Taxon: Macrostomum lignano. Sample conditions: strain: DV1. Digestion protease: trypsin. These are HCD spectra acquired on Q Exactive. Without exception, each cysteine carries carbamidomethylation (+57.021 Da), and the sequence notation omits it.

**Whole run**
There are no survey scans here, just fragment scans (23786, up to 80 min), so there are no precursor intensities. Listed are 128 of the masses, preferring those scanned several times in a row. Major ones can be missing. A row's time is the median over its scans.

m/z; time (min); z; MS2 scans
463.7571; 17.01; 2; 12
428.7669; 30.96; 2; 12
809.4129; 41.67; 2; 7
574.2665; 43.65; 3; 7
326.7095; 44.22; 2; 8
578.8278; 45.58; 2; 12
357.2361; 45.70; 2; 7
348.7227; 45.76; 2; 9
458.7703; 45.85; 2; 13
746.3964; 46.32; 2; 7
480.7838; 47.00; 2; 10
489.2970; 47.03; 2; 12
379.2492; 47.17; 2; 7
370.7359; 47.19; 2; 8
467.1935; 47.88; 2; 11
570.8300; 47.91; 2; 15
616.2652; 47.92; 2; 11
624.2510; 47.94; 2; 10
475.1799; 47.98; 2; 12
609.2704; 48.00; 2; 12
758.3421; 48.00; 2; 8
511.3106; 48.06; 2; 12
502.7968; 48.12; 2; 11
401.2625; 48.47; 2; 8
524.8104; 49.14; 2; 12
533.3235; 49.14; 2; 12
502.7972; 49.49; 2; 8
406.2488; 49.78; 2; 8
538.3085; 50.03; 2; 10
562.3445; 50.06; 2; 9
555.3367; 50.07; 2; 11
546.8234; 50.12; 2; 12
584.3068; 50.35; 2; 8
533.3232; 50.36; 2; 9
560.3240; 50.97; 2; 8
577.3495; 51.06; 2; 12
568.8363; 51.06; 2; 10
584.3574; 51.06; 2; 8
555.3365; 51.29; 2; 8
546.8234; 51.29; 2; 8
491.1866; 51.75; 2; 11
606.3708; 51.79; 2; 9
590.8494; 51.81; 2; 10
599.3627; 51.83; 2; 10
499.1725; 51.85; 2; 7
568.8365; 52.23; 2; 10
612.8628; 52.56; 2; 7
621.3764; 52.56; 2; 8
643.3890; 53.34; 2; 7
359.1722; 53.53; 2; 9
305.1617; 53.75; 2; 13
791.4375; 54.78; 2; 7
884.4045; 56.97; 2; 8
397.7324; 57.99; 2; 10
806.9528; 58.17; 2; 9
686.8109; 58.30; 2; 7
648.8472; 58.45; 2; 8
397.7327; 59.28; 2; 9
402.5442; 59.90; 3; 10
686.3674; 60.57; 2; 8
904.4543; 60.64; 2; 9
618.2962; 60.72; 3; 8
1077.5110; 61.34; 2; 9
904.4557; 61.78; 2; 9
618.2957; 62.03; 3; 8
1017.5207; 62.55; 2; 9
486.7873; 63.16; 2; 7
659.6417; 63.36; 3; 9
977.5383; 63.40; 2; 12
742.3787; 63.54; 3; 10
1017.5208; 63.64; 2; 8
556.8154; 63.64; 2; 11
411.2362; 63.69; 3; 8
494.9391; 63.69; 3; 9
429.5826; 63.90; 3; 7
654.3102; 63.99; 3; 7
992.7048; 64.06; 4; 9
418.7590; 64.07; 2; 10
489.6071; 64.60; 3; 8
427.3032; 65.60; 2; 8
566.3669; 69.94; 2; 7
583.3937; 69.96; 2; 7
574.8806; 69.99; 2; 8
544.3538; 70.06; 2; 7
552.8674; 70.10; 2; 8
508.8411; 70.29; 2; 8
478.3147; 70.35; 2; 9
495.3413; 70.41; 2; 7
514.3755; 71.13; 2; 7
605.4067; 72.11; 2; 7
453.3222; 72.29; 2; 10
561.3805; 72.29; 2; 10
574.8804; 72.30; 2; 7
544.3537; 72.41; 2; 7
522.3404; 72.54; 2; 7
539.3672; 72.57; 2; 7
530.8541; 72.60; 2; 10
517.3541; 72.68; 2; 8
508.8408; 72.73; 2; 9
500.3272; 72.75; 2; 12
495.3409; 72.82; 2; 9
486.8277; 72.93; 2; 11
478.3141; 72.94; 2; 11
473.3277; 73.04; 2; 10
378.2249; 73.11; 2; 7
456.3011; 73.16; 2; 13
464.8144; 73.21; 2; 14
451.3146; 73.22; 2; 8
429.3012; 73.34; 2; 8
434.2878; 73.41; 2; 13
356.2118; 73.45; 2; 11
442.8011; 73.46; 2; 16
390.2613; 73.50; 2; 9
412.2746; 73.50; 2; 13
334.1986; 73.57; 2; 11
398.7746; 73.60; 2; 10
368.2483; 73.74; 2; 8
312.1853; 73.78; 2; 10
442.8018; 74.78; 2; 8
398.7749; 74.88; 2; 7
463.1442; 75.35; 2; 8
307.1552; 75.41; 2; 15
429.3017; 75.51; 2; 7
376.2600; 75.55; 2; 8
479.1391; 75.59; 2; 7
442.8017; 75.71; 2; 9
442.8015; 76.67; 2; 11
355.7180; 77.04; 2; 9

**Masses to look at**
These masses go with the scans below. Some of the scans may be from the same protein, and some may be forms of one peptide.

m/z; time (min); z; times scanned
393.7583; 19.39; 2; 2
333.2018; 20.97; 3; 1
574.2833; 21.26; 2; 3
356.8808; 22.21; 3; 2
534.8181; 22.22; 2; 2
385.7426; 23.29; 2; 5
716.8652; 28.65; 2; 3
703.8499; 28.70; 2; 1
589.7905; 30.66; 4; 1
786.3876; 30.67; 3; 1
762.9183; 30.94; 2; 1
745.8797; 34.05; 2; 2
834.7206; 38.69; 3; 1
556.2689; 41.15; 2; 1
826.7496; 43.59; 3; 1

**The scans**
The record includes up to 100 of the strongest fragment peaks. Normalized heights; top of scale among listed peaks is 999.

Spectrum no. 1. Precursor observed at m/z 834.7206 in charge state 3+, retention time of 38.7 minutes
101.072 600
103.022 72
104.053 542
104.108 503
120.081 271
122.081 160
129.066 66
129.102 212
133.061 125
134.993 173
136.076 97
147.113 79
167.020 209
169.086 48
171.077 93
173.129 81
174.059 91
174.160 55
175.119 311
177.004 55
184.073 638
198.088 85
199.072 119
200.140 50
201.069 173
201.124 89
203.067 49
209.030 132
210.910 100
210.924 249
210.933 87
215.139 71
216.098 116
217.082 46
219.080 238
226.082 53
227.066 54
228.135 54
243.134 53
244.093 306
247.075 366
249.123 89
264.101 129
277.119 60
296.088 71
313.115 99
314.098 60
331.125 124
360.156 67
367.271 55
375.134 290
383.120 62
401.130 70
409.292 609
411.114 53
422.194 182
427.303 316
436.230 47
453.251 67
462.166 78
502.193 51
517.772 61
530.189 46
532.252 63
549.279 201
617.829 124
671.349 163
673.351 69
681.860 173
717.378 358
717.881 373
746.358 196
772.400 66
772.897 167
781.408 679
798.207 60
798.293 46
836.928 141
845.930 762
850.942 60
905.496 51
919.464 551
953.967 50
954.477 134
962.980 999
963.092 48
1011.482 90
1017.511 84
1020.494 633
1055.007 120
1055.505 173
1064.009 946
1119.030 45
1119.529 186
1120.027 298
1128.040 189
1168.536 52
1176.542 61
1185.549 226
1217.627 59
Interpretation: MDQSDSFEQAQSIELSRPNYR with an M+1 precursor - 0.99
Protein: a variant or close relative of VWFD domain-containing protein (BOX15_Mlig008746g5, A0A267G4B8)
Fragment ions:
immonium Q 101.072
immonium M 104.053
immonium F 120.081
immonium Y 136.076
internal SI-CO 173.129
y1 175.119
internal QS-H2O 198.088
internal SI 201.124
internal SD 203.067
internal IE-CO 215.139
internal QS 216.098
a2 219.080
internal IE 243.134
internal DQ 244.093
b2 247.075
internal FE-CO 249.123
internal FE 277.119
internal DQS-H2O 313.115
internal DQS 331.125
b3 375.134
y7++ 453.251
b4 462.166
y8++ 517.772
y4-NH3 532.252
y4 549.279
y10++ 617.829
y11-NH3++ 673.351
y11++ 681.860
y12++ 717.378
y12++ iso1 717.881
y13-H2O++ 772.400
y13-NH3++ 772.897
y13++ 781.408
y14-H2O++ 836.928
y14++ 845.930
y7 905.496
y15++ 919.464
y16-H2O++ 953.967
y16++ 962.980
y17-H2O++ 1011.482
y8-NH3 1017.511
y17++ 1020.494
y18-H2O++ 1055.007
y18-NH3++ 1055.505
y18++ 1064.009
y19-H2O++ 1119.030
y19-NH3++ 1119.529
y19-NH3++ iso1 1120.027
y19++ 1128.040
y20-H2O++ 1176.542
y20++ 1185.549
y10-NH3 1217.627

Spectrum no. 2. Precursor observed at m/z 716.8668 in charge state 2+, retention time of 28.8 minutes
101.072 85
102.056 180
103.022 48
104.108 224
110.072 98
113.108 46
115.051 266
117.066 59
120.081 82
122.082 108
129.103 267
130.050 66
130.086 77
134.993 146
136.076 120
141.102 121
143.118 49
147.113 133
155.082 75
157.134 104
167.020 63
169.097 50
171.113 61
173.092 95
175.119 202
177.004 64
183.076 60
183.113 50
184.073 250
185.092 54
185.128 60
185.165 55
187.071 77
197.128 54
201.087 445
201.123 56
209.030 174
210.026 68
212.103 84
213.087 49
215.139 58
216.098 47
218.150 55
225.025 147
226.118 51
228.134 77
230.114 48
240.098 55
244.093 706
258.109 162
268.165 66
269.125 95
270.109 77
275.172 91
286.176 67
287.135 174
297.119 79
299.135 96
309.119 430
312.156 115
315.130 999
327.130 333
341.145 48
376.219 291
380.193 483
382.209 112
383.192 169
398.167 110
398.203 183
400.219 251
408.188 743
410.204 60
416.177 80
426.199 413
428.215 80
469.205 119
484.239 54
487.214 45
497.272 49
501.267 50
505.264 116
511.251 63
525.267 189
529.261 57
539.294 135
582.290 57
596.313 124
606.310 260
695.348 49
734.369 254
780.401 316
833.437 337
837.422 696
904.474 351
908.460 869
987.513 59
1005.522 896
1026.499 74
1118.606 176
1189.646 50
Interpretation: GGEAITAVQTETGAK - 0.99
Protein: K Homology domain-containing protein (BOX15_Mlig000459g1, A0A267FF01)
Fragment ions:
immonium Q 101.072
immonium E 102.056
b2 115.051
y1-H2O 129.103
y1-NH3 130.086
y1 147.113
y2-NH3 201.123
internal TGA-H2O 212.103
a3 216.098
y2 218.150
internal TGA 230.114
internal GEA-H2O 240.098
b3 244.093
internal GEA 258.109
internal AIT-H2O 268.165
y3 275.172
internal AIT 286.176
a4 287.135
b4-H2O 297.119
b4 315.130
y4 376.219
a5 400.219
b5-H2O 410.204
b5 428.215
a6 501.267
y5 505.264
b6-H2O 511.251
b6 529.261
b7-H2O 582.290
y6 606.310
y7 734.369
y8 833.437
y9 904.474
y10-H2O 987.513
y10 1005.522
y11 1118.606
y12 1189.646

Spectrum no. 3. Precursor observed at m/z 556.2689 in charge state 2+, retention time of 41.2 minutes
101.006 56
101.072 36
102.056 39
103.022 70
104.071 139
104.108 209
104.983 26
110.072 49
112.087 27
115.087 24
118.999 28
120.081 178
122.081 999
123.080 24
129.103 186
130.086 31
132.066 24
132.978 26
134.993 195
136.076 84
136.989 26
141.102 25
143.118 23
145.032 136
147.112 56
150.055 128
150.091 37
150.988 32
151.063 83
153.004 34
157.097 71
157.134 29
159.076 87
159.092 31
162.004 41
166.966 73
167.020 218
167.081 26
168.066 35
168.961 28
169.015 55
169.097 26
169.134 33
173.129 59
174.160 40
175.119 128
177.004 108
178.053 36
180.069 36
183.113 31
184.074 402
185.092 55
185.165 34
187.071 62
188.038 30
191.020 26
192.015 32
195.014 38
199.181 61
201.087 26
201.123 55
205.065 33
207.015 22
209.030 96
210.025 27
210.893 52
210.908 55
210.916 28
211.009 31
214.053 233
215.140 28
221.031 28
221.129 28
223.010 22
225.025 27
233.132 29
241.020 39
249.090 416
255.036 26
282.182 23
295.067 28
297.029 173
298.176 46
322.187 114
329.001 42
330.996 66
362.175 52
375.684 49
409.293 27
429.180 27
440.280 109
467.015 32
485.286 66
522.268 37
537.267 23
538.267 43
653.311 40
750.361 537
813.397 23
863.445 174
Interpretation: TM(ox)LPMAEFR - 0.99
Protein: VWFD domain-containing protein (BOX15_Mlig008746g5, A0A267G4B8)
Fragment ions:
immonium E 102.056
immonium R-NH3 112.087
immonium F 120.081
y1 175.119
b2-CH4SO 185.092
b2 249.090
b3-CH4SO 298.176
y2 322.187
b3 362.175
y6++ 375.684
internal PMAE 429.180
y4 522.268
y5 653.311
y6 750.361
y7 863.445

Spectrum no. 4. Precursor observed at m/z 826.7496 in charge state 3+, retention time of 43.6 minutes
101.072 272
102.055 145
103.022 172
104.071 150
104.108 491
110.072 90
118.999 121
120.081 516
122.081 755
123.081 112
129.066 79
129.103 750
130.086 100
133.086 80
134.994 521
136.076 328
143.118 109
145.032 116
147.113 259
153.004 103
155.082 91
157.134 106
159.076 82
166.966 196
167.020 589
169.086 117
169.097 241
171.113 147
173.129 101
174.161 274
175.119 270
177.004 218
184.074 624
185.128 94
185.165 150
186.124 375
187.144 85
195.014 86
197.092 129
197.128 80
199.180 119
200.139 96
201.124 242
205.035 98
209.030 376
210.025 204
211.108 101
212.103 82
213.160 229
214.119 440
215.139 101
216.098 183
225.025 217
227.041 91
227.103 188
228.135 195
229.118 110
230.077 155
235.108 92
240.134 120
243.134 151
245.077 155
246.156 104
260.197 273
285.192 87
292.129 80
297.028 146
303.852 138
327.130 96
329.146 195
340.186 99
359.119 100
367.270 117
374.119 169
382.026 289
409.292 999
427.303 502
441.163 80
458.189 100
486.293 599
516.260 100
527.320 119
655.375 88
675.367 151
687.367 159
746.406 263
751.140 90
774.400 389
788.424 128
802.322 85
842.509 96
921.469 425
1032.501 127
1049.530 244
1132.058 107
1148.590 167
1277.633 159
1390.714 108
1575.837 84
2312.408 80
Interpretation: VNDEESQVGKIEVQFSSNPELK with an M+2 precursor - 0.99
Protein: a variant or close relative of VWFD domain-containing protein (BOX15_Mlig008746g5, A0A267G4B8)
Fragment ions:
immonium Q 101.072
immonium E 102.055
immonium F 120.081
y1-H2O 129.103
y1-NH3 130.086
y1 147.113
a2 186.124
b2-NH3 197.092
b2 214.119
y2 260.197
internal VGK 285.192
b3 329.146
internal PEL 340.186
internal NDE 359.119
internal DEE 374.119
b4-NH3 441.163
b4 458.189
y4 486.293
y9-H2O++ 516.260
y6 687.367
y7 774.400
y14++ 788.424
b7 802.322
y8 921.469
y9-NH3 1032.501
y9 1049.530
y20++ 1132.058
y10 1148.590
y11 1277.633
y12 1390.714
y14 1575.837

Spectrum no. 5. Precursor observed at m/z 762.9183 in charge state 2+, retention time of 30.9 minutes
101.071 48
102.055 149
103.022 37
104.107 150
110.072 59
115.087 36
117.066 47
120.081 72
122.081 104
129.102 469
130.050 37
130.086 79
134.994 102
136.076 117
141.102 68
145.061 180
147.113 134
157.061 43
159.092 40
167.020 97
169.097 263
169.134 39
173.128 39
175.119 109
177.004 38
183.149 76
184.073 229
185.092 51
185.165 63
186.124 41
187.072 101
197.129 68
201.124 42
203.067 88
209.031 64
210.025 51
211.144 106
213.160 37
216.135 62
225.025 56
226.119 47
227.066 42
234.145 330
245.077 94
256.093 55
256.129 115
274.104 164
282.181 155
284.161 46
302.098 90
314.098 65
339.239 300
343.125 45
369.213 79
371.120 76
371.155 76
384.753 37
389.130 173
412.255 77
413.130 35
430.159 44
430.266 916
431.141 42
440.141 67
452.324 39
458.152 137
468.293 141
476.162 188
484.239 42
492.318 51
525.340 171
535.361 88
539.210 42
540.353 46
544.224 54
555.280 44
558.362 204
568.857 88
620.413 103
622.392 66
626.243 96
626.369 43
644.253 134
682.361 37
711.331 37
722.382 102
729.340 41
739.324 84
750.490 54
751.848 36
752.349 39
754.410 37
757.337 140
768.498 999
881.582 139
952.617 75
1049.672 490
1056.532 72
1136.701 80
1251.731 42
Interpretation: SGEDSPALPIKPVSK - 0.99
Protein: Uncharacterized protein (BOX15_Mlig008774g1, A0A267G2B0)
Fragment ions:
immonium E 102.055
a2 117.066
y1-H2O 129.102
y1-NH3 130.086
internal PA-CO 141.102
b2 145.061
y1 147.113
internal PA 169.097
internal PV-CO 169.134
internal LP-CO 183.149
internal SP 185.092
internal GE 187.072
internal PV 197.129
internal DS 203.067
internal LP 211.144
y2-H2O 216.135
internal ED-H2O 227.066
y2 234.145
internal ED 245.077
b3-H2O 256.093
internal SPA 256.129
b3 274.104
internal PAL 282.181
internal PVS 284.161
internal GED 302.098
internal PIK 339.239
internal SPAL 369.213
b4-H2O 371.120
internal DSPA 371.155
y7++ 384.753
b4 389.130
y4-H2O 412.255
y4 430.266
internal LPIK 452.324
b5-H2O 458.152
b5 476.162
internal PALPI 492.318
y10++ 525.340
internal PIKPV 535.361
y5-H2O 540.353
y5 558.362
y11++ 568.857
internal PALPIK 620.413
internal PIKPVS 622.392
b7-H2O 626.243
y12++ 626.369
b7 644.253
a8 729.340
b8-H2O 739.324
y7-H2O 750.490
prec-NH3++ 754.410
b8 757.337
y7 768.498
y8 881.582
y9 952.617
y10 1049.672
y11 1136.701
y12 1251.731

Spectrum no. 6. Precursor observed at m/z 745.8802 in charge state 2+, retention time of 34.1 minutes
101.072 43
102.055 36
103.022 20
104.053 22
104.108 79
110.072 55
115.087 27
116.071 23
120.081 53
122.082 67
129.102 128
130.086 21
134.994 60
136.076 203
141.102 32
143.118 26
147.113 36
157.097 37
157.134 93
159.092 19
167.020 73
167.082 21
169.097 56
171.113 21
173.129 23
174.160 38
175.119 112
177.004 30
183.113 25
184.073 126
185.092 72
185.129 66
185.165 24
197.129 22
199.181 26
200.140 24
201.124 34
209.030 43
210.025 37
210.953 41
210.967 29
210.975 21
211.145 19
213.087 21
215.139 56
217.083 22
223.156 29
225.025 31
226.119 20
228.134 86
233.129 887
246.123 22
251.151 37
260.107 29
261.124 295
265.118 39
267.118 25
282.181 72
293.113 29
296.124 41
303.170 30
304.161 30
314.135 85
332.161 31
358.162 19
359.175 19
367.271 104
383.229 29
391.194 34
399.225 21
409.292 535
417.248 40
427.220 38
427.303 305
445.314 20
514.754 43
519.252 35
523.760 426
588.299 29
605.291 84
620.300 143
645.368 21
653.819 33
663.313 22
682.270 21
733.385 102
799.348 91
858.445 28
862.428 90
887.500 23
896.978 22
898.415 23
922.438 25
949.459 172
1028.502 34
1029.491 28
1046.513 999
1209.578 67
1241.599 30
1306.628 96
Interpretation: LAPYPSEITQSER - 0.99
Protein: Uncharacterized protein (BOX15_Mlig008774g1, A0A267G2B0)
Fragment ions:
immonium Q 101.072
immonium E 102.055
immonium Y 136.076
a2 157.134
y1 175.119
b2 185.129
b3 282.181
internal PSE-H2O 296.124
y2 304.161
internal PSE 314.135
internal APY 332.161
y3 391.194
internal PSEI 427.220
y9-H2O++ 514.754
y4 519.252
y9++ 523.760
y10++ 605.291
y5 620.300
y11++ 653.819
y6 733.385
y7 862.428
y8 949.459
y9-H2O 1028.502
y9-NH3 1029.491
y9 1046.513
y10 1209.578
y11 1306.628

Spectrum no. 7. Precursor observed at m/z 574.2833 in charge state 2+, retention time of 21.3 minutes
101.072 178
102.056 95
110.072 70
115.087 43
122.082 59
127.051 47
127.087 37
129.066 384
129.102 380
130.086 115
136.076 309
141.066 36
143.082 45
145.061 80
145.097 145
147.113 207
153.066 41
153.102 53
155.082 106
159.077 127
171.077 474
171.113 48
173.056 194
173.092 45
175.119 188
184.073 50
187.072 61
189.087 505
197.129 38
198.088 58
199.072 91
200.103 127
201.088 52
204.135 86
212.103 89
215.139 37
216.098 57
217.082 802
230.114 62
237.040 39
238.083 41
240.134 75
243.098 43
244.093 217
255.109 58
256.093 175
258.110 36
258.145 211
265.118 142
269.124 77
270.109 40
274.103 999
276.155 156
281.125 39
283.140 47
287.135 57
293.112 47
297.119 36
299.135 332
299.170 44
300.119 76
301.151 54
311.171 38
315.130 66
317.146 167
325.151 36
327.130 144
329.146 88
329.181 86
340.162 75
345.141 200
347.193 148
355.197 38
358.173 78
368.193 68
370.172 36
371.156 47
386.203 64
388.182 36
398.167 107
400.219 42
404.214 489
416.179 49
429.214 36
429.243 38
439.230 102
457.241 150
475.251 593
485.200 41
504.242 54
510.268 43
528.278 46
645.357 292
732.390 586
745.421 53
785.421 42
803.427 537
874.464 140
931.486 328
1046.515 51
Interpretation: TDGAASAVAGAEK - 0.99
Protein: VWFD domain-containing protein (BOX15_Mlig008746g5, A0A267G4B8)
Fragment ions:
internal GA-CO 101.072
immonium E 102.056
internal AA-CO 115.087
internal GA 129.066
y1-H2O 129.102
y1-NH3 130.086
internal AS-H2O 141.066
internal AA 143.082
internal DG-CO 145.061
y1 147.113
internal AS 159.077
internal AV 171.113
internal DG 173.056
internal AE-CO 173.092
a2 189.087
b2-H2O 199.072
internal GAA 200.103
internal AE 201.088
internal AAS-H2O 212.103
b2 217.082
internal AAS 230.114
internal DGA 244.093
b3-H2O 256.093
internal GAE 258.110
y2-H2O 258.145
b3 274.103
y2 276.155
internal GAAS 287.135
internal AVAG 299.170
internal AASA 301.151
internal DGAA 315.130
a4 317.146
b4-H2O 327.130
internal AGAE 329.146
y3-H2O 329.181
b4 345.141
y3 347.193
y4-H2O 386.203
a5 388.182
b5-H2O 398.167
y4 404.214
b5 416.179
y5-H2O 457.241
y5 475.251
b6-H2O 485.200
y7 645.357
y8 732.390
y9-H2O 785.421
y9 803.427
y10 874.464
y11 931.486
y12 1046.515

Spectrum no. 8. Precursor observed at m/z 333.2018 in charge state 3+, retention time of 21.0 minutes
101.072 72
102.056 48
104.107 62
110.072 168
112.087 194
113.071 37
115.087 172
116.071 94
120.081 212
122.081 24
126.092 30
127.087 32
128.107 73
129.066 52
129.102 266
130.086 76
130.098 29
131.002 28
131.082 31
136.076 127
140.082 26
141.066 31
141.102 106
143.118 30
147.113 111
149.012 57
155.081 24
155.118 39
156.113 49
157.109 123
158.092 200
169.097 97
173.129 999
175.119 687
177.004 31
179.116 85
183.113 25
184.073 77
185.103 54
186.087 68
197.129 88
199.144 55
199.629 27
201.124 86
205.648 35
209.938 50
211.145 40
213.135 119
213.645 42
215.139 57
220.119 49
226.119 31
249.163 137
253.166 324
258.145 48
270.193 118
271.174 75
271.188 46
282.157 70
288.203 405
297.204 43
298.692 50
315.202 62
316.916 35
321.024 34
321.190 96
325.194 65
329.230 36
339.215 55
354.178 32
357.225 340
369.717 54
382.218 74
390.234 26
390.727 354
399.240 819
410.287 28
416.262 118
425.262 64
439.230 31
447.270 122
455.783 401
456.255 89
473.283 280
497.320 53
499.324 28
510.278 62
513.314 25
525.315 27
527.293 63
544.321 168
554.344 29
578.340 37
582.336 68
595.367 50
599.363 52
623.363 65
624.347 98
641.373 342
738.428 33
Interpretation: SLRPAGQLR - 0.99
Protein: VWFD domain-containing protein (BOX15_Mlig008746g5, A0A267G4B8)
Fragment ions:
immonium Q 101.072
immonium R-NH3 112.087
internal AG 129.066
internal PA-CO 141.102
y1-H2O 157.109
y1-NH3 158.092
internal PA 169.097
a2 173.129
y1 175.119
b3++ 179.116
b2-H2O 183.113
internal GQ 186.087
b2 201.124
internal PAG 226.119
y2-H2O 270.193
y2-NH3 271.174
y2 288.203
y6++ 321.190
a3 329.230
b3-H2O 339.215
internal PAGQ 354.178
b3 357.225
internal RPAG 382.218
y7-NH3++ 390.727
y7++ 399.240
y3 416.262
y8-NH3++ 447.270
y8++ 455.783
y4-NH3 456.255
y4 473.283
a5 497.320
b5 525.315
y5-NH3 527.293
y5 544.321
a6 554.344
b6 582.336
y6-NH3 624.347
y6 641.373

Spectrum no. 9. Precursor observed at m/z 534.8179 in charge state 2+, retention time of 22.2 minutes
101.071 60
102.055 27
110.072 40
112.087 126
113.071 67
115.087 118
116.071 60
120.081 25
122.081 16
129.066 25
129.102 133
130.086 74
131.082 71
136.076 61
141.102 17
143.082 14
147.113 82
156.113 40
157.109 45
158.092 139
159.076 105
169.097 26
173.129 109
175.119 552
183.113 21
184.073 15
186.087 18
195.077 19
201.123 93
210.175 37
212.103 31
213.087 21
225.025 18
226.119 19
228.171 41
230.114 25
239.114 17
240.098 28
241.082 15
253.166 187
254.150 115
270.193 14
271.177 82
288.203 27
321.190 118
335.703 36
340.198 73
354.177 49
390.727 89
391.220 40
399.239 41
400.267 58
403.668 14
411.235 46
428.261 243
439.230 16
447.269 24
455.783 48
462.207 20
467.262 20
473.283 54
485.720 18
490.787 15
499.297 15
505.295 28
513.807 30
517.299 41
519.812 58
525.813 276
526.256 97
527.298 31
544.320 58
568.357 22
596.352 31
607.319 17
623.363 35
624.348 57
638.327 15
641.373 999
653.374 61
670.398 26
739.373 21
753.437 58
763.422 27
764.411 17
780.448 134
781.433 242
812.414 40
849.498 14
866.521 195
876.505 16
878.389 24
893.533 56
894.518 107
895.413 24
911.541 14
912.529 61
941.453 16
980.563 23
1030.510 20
Compared with scan 8, the neutral mass is about 71.04 Da heavier. Recurring here: that scan's y1, y2, y4, y5, y6, y6++, y7++ and y8++. Moved by the same mass: scan 8's b3 to 428.261 (b4 here), b5 to 596.352 (b6 here), b6 to 653.374 (b7 here).
Interpretation: ASLRPAGQLR - 0.99
Protein: VWFD domain-containing protein (BOX15_Mlig008746g5, A0A267G4B8)
Fragment ions:
immonium Q 101.071
immonium R-NH3 112.087
internal AG 129.066
a2 131.082
internal PA-CO 141.102
y1-H2O 157.109
y1-NH3 158.092
b2 159.076
internal PA 169.097
internal SL-CO 173.129
y1 175.119
internal SL-H2O 183.113
internal GQ 186.087
internal SL 201.123
internal PAG 226.119
b3-H2O 254.150
y2-H2O 270.193
y2-NH3 271.177
y2 288.203
y6++ 321.190
internal PAGQ 354.177
y7-NH3++ 390.727
b8++ 391.220
y7++ 399.239
a4 400.267
b4-NH3 411.235
b4 428.261
y8-NH3++ 447.269
y8++ 455.783
internal PAGQL 467.262
y4 473.283
y9-NH3++ 490.787
y9++ 499.297
prec-H2O++ 525.813
y5-NH3 527.298
y5 544.320
a6 568.357
b6 596.352
y6-NH3 624.348
y6 641.373
b7 653.374
a8 753.437
b8-H2O 763.422
b8-NH3 764.411
y7-NH3 780.448
b8 781.433
a9 866.521
b9-H2O 876.505
y8-NH3 893.533
b9 894.518
y9-NH3 980.563

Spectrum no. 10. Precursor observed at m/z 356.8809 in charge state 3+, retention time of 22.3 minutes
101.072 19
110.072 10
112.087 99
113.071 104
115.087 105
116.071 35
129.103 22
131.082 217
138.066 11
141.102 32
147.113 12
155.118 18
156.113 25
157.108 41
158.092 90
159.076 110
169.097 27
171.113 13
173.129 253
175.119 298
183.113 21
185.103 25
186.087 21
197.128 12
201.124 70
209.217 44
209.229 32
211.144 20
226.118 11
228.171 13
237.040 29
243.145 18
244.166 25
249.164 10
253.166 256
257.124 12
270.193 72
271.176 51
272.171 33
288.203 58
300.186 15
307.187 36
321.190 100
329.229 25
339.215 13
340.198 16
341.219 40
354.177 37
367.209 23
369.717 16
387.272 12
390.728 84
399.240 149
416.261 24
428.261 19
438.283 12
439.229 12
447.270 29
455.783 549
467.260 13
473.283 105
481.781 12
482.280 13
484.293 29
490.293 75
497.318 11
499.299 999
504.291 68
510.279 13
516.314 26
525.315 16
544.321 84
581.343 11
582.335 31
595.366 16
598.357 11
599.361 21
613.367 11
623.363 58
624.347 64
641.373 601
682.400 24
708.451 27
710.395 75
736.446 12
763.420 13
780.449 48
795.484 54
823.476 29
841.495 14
The same neutral mass as scan 9, at another charge and at about the same time. Shared peaks include scan 9's y2, y4, y5, y6, y6++, y7++, y8++ and y9++.
Interpretation: ASLRPAGQLR - 0.99
Protein: VWFD domain-containing protein (BOX15_Mlig008746g5, A0A267G4B8)
Fragment ions:
immonium Q 101.072
immonium R-NH3 112.087
a2 131.082
internal PA-CO 141.102
y1-H2O 157.108
y1-NH3 158.092
b2 159.076
internal PA 169.097
internal SL-CO 173.129
y1 175.119
internal SL-H2O 183.113
internal GQ 186.087
internal SL 201.124
internal PAG 226.118
a3 244.166
internal AGQ 257.124
y2-H2O 270.193
y2-NH3 271.176
y2 288.203
y6++ 321.190
internal PAGQ 354.177
y7-NH3++ 390.728
y7++ 399.240
y3 416.261
b4 428.261
internal LRPA 438.283
y8-NH3++ 447.270
y8++ 455.783
internal PAGQL 467.260
y4 473.283
y9-H2O++ 490.293
a5 497.318
y9++ 499.299
b5 525.315
y5 544.321
y6-NH3 624.347
y6 641.373
b8-H2O 763.420
y7-NH3 780.449

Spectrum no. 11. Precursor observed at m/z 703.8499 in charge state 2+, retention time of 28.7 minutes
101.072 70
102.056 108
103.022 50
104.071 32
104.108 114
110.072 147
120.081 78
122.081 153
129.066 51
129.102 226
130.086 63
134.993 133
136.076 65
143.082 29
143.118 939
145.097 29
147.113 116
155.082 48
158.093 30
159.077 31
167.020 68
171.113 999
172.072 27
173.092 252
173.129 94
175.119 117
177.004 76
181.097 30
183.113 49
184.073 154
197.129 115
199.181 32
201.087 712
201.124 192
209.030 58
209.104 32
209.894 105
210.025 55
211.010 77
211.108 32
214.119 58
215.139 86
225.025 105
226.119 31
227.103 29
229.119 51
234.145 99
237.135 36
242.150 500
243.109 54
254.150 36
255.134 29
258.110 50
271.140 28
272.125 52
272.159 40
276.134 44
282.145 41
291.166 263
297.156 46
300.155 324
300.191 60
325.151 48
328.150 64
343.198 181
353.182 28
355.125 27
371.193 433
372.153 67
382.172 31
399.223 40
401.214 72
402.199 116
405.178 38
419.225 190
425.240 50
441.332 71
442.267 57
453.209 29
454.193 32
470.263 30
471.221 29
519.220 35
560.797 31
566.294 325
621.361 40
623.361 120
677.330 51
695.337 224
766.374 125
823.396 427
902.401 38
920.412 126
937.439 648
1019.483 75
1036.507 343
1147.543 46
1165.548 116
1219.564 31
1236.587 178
Interpretation: AVAEVNGAEFQGSK - 0.99
Protein: RRM domain-containing protein (BOX15_Mlig013926g3, A0A267FWW2)
Fragment ions:
immonium Q 101.072
immonium E 102.056
immonium F 120.081
internal GA 129.066
y1-H2O 129.102
y1-NH3 130.086
a2 143.118
y1 147.113
b2 171.113
internal NG 172.072
internal AE-CO 173.092
internal AE 201.087
internal EV-CO 201.124
internal EV-H2O 211.108
internal VN 214.119
internal EV 229.119
y2 234.145
b3 242.150
internal NGA 243.109
internal GAE 258.110
internal VNG 271.140
internal FQ 276.134
internal VAE-H2O 282.145
y3 291.166
internal VAE 300.155
a4 343.198
b4-H2O 353.182
b4 371.193
internal NGAE 372.153
internal VAEV 399.223
y4-H2O 401.214
y4-NH3 402.199
internal EFQ 405.178
y4 419.225
a5 442.267
b5 470.263
y5 566.294
y6-H2O 677.330
y6 695.337
y7 766.374
y8 823.396
y9-NH3 920.412
y9 937.439
y10-NH3 1019.483
y10 1036.507
y11-H2O 1147.543
y11 1165.548
y12-NH3 1219.564
y12 1236.587

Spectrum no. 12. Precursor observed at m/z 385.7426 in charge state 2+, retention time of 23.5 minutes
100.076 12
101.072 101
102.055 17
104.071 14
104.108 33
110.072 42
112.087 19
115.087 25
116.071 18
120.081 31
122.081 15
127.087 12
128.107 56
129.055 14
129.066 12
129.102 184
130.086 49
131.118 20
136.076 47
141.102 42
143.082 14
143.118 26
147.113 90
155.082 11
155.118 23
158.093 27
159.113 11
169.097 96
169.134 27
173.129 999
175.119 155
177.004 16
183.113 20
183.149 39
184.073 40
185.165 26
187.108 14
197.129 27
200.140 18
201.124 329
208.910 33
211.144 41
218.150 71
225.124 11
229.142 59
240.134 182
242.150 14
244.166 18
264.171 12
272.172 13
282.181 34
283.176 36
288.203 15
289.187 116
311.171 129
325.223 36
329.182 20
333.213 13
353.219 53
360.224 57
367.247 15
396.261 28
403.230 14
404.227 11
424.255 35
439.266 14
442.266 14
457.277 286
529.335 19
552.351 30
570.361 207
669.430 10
Interpretation: TVLPAAAK - 0.99
Protein: Uncharacterized protein (BOX15_Mlig008774g1, A0A267G2B0)
Fragment ions:
internal AA-CO 115.087
y1-H2O 129.102
y1-NH3 130.086
internal PA-CO 141.102
internal AA 143.082
y1 147.113
internal PA 169.097
a2 173.129
b2-H2O 183.113
internal LP-CO 183.149
y2-H2O 200.140
b2 201.124
internal LP 211.144
y2 218.150
y5++ 229.142
internal PAA 240.134
internal LPA 282.181
y3 289.187
internal PAAA 311.171
internal LPAA 353.219
y4 360.224
y5 457.277
y6 570.361
y7 669.430

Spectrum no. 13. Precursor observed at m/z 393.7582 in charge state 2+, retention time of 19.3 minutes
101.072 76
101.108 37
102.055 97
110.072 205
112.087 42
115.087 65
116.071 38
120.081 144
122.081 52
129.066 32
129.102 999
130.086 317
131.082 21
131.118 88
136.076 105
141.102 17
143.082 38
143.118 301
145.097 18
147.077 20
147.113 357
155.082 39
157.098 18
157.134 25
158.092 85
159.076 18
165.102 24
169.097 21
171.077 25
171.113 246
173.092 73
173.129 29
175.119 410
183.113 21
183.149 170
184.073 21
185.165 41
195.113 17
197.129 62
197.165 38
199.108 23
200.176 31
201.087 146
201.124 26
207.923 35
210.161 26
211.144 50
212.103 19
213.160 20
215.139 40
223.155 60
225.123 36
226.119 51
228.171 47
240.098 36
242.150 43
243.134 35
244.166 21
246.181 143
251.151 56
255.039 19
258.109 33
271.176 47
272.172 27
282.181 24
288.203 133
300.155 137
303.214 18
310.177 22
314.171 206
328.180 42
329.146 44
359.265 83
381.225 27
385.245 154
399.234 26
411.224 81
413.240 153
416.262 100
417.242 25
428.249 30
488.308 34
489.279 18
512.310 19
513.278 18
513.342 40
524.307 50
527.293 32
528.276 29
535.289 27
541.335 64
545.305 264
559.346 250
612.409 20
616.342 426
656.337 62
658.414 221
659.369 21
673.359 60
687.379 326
Interpretation: KVAELVK - 0.99
Protein: Uncharacterized protein (BOX15_Mlig008774g1, A0A267G2B0)
Fragment ions:
a1 101.108
immonium E 102.055
y1-H2O 129.102
y1-NH3 130.086
y1 147.113
a2 200.176
b2-H2O 210.161
b2-NH3 211.144
b2 228.171
y2 246.181
b3-NH3 282.181
internal VAE 300.155
internal AEL 314.171
y3 359.265
prec-NH3++ 385.245
b4-NH3 411.224
internal VAEL 413.240
b4 428.249
y4 488.308
a5 513.342
b5-NH3 524.307
b5 541.335
y5 559.346
y6 658.414

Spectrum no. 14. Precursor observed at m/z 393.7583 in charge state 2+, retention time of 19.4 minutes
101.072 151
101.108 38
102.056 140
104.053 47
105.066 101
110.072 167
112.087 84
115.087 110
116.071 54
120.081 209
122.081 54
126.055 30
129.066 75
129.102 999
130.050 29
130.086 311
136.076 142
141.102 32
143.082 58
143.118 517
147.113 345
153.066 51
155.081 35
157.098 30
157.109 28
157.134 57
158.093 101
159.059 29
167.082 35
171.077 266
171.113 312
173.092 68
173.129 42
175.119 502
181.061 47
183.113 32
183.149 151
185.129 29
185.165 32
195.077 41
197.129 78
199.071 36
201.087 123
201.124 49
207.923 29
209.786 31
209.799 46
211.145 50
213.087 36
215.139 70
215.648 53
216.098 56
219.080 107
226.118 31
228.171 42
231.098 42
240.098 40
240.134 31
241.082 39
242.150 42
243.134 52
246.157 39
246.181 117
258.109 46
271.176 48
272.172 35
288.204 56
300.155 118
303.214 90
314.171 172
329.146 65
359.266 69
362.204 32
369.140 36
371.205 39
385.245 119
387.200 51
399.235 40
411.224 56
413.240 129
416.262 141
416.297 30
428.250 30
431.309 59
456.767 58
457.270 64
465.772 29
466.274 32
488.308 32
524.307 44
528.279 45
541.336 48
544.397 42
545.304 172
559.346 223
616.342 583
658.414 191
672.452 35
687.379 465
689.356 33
Same precursor as scan 13 and at about the same time. The peaks in common include that scan's b4, b5, y1, y2, y3, y4, y5 and y6.
Interpretation: KVAELVK - 0.99
Protein: Uncharacterized protein (BOX15_Mlig008774g1, A0A267G2B0)
Fragment ions:
a1 101.108
immonium E 102.056
y1-H2O 129.102
y1-NH3 130.086
y1 147.113
b2-NH3 211.145
b2 228.171
y2 246.181
y3 359.266
prec-NH3++ 385.245
b4-NH3 411.224
b4 428.250
y4 488.308
b5-NH3 524.307
b5 541.336
y5 559.346
y6 658.414

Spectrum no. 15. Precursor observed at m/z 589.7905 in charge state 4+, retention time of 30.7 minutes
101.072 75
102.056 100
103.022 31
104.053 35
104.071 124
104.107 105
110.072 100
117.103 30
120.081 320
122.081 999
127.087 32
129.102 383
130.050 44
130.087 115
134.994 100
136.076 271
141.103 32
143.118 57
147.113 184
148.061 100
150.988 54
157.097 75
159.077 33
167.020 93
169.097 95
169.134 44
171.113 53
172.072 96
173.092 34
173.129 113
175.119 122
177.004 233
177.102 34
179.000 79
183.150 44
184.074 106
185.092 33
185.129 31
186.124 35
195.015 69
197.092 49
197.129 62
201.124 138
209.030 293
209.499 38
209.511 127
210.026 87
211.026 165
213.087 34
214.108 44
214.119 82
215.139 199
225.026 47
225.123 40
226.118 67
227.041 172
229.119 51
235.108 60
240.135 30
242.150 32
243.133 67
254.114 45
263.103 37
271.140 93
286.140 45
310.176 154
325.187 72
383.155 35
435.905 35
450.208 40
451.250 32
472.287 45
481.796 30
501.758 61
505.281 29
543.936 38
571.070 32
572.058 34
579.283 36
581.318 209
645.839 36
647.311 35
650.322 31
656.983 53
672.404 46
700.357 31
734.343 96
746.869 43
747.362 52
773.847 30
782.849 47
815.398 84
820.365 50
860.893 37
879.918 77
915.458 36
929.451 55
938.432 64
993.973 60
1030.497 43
Interpretation: VNGVEVEHSDEPREEVQIYK - 0.99
Protein: a variant or close relative of VWFD domain-containing protein (BOX15_Mlig008746g5, A0A267G4B8)
Fragment ions:
immonium Q 101.072
immonium E 102.056
immonium H 110.072
y1-H2O 129.102
y1-NH3 130.087
immonium Y 136.076
y1 147.113
a2 186.124
b2-NH3 197.092
b2 214.119
b3-NH3 254.114
b3 271.140
y2 310.176
y13+++ 543.936
y9++ 581.318
y10++ 645.839
y12++ 746.869
y13++ 815.398
y14++ 879.918
y15++ 929.451
y16++ 993.973

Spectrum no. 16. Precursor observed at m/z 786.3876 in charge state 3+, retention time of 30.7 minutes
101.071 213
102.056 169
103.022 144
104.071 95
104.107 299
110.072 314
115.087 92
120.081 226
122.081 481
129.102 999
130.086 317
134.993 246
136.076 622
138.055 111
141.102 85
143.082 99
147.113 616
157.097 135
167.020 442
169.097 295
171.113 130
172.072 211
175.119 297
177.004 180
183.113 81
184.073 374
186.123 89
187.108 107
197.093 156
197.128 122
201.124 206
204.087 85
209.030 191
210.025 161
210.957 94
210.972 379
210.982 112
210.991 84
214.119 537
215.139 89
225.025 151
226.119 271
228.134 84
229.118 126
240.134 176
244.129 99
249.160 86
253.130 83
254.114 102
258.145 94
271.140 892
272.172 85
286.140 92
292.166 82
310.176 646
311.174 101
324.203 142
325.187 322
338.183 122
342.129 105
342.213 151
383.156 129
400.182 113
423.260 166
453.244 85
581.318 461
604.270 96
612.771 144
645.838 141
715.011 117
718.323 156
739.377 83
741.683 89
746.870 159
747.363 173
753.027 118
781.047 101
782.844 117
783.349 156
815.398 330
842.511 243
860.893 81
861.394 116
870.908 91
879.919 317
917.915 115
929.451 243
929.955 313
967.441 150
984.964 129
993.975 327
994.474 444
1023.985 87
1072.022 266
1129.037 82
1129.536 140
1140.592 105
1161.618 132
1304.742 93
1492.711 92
Interpretation: VNGVEVEHSDEPREEVQIYK with an M+1 precursor - 0.98
Protein: a variant or close relative of VWFD domain-containing protein (BOX15_Mlig008746g5, A0A267G4B8)
Fragment ions:
immonium Q 101.071
immonium E 102.056
immonium H 110.072
y1-H2O 129.102
y1-NH3 130.086
immonium Y 136.076
y1 147.113
a2 186.123
b2-NH3 197.093
b2 214.119
b3-H2O 253.130
b3-NH3 254.114
b3 271.140
internal GVE 286.140
y2-H2O 292.166
y2 310.176
internal DEP 342.129
internal NGVE 400.182
y3 423.260
y9++ 581.318
y10++ 645.838
y18+++ 715.011
internal PREEVQ 739.377
y12++ 746.870
y19+++ 753.027
y13++ 815.398
y14-H2O++ 870.908
y14++ 879.919
y15++ 929.451
y15++ iso1 929.955
b17++ 967.441
y16-H2O++ 984.964
y16++ 993.975
y16++ iso1 994.474
b18++ 1023.985
y18++ 1072.022
y19++ 1129.037
y19++ iso1 1129.536
y9 1161.618

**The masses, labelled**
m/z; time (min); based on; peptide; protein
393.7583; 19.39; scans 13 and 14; KVAELVK; Uncharacterized protein (A0A267G2B0)
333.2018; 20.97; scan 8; SLRPAGQLR; VWFD domain-containing protein (A0A267G4B8)
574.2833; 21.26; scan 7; TDGAASAVAGAEK; VWFD domain-containing protein (A0A267G4B8)
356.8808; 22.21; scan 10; ASLRPAGQLR; VWFD domain-containing protein (A0A267G4B8)
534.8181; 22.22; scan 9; ASLRPAGQLR; VWFD domain-containing protein (A0A267G4B8)
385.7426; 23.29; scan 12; TVLPAAAK; Uncharacterized protein (A0A267G2B0)
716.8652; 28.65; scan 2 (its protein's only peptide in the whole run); GGEAITAVQTETGAK; K Homology domain-containing protein (A0A267FF01) (rests on one peptide)
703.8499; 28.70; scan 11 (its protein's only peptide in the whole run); AVAEVNGAEFQGSK; RRM domain-containing protein (A0A267FWW2) (rests on one peptide)
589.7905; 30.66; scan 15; VNGVEVEHSDEPREEVQIYK; a variant or close relative of VWFD domain-containing protein (A0A267G4B8)
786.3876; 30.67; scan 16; VNGVEVEHSDEPREEVQIYK with an M+1 precursor; a variant or close relative of VWFD domain-containing protein (A0A267G4B8)
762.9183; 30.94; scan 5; SGEDSPALPIKPVSK; Uncharacterized protein (A0A267G2B0)
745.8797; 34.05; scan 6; LAPYPSEITQSER; Uncharacterized protein (A0A267G2B0)
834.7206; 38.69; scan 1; MDQSDSFEQAQSIELSRPNYR with an M+1 precursor; a variant or close relative of VWFD domain-containing protein (A0A267G4B8)
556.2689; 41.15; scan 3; TM(ox)LPMAEFR; VWFD domain-containing protein (A0A267G4B8)
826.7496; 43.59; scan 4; VNDEESQVGKIEVQFSSNPELK with an M+2 precursor; a variant or close relative of VWFD domain-containing protein (A0A267G4B8)

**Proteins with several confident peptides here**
- Scans 1, 3, 4, 7, 8, 9, 10, 15 and 16: 7 peptides of VWFD domain-containing protein (BOX15_Mlig008746g5, A0A267G4B8) or of its close relatives.
- Scans 5, 6, 12, 13 and 14: 4 peptides of Uncharacterized protein (BOX15_Mlig008774g1, A0A267G2B0). These scans cover residues 75-89, 116-128, 258-265 and 505-511 of its 588 residues.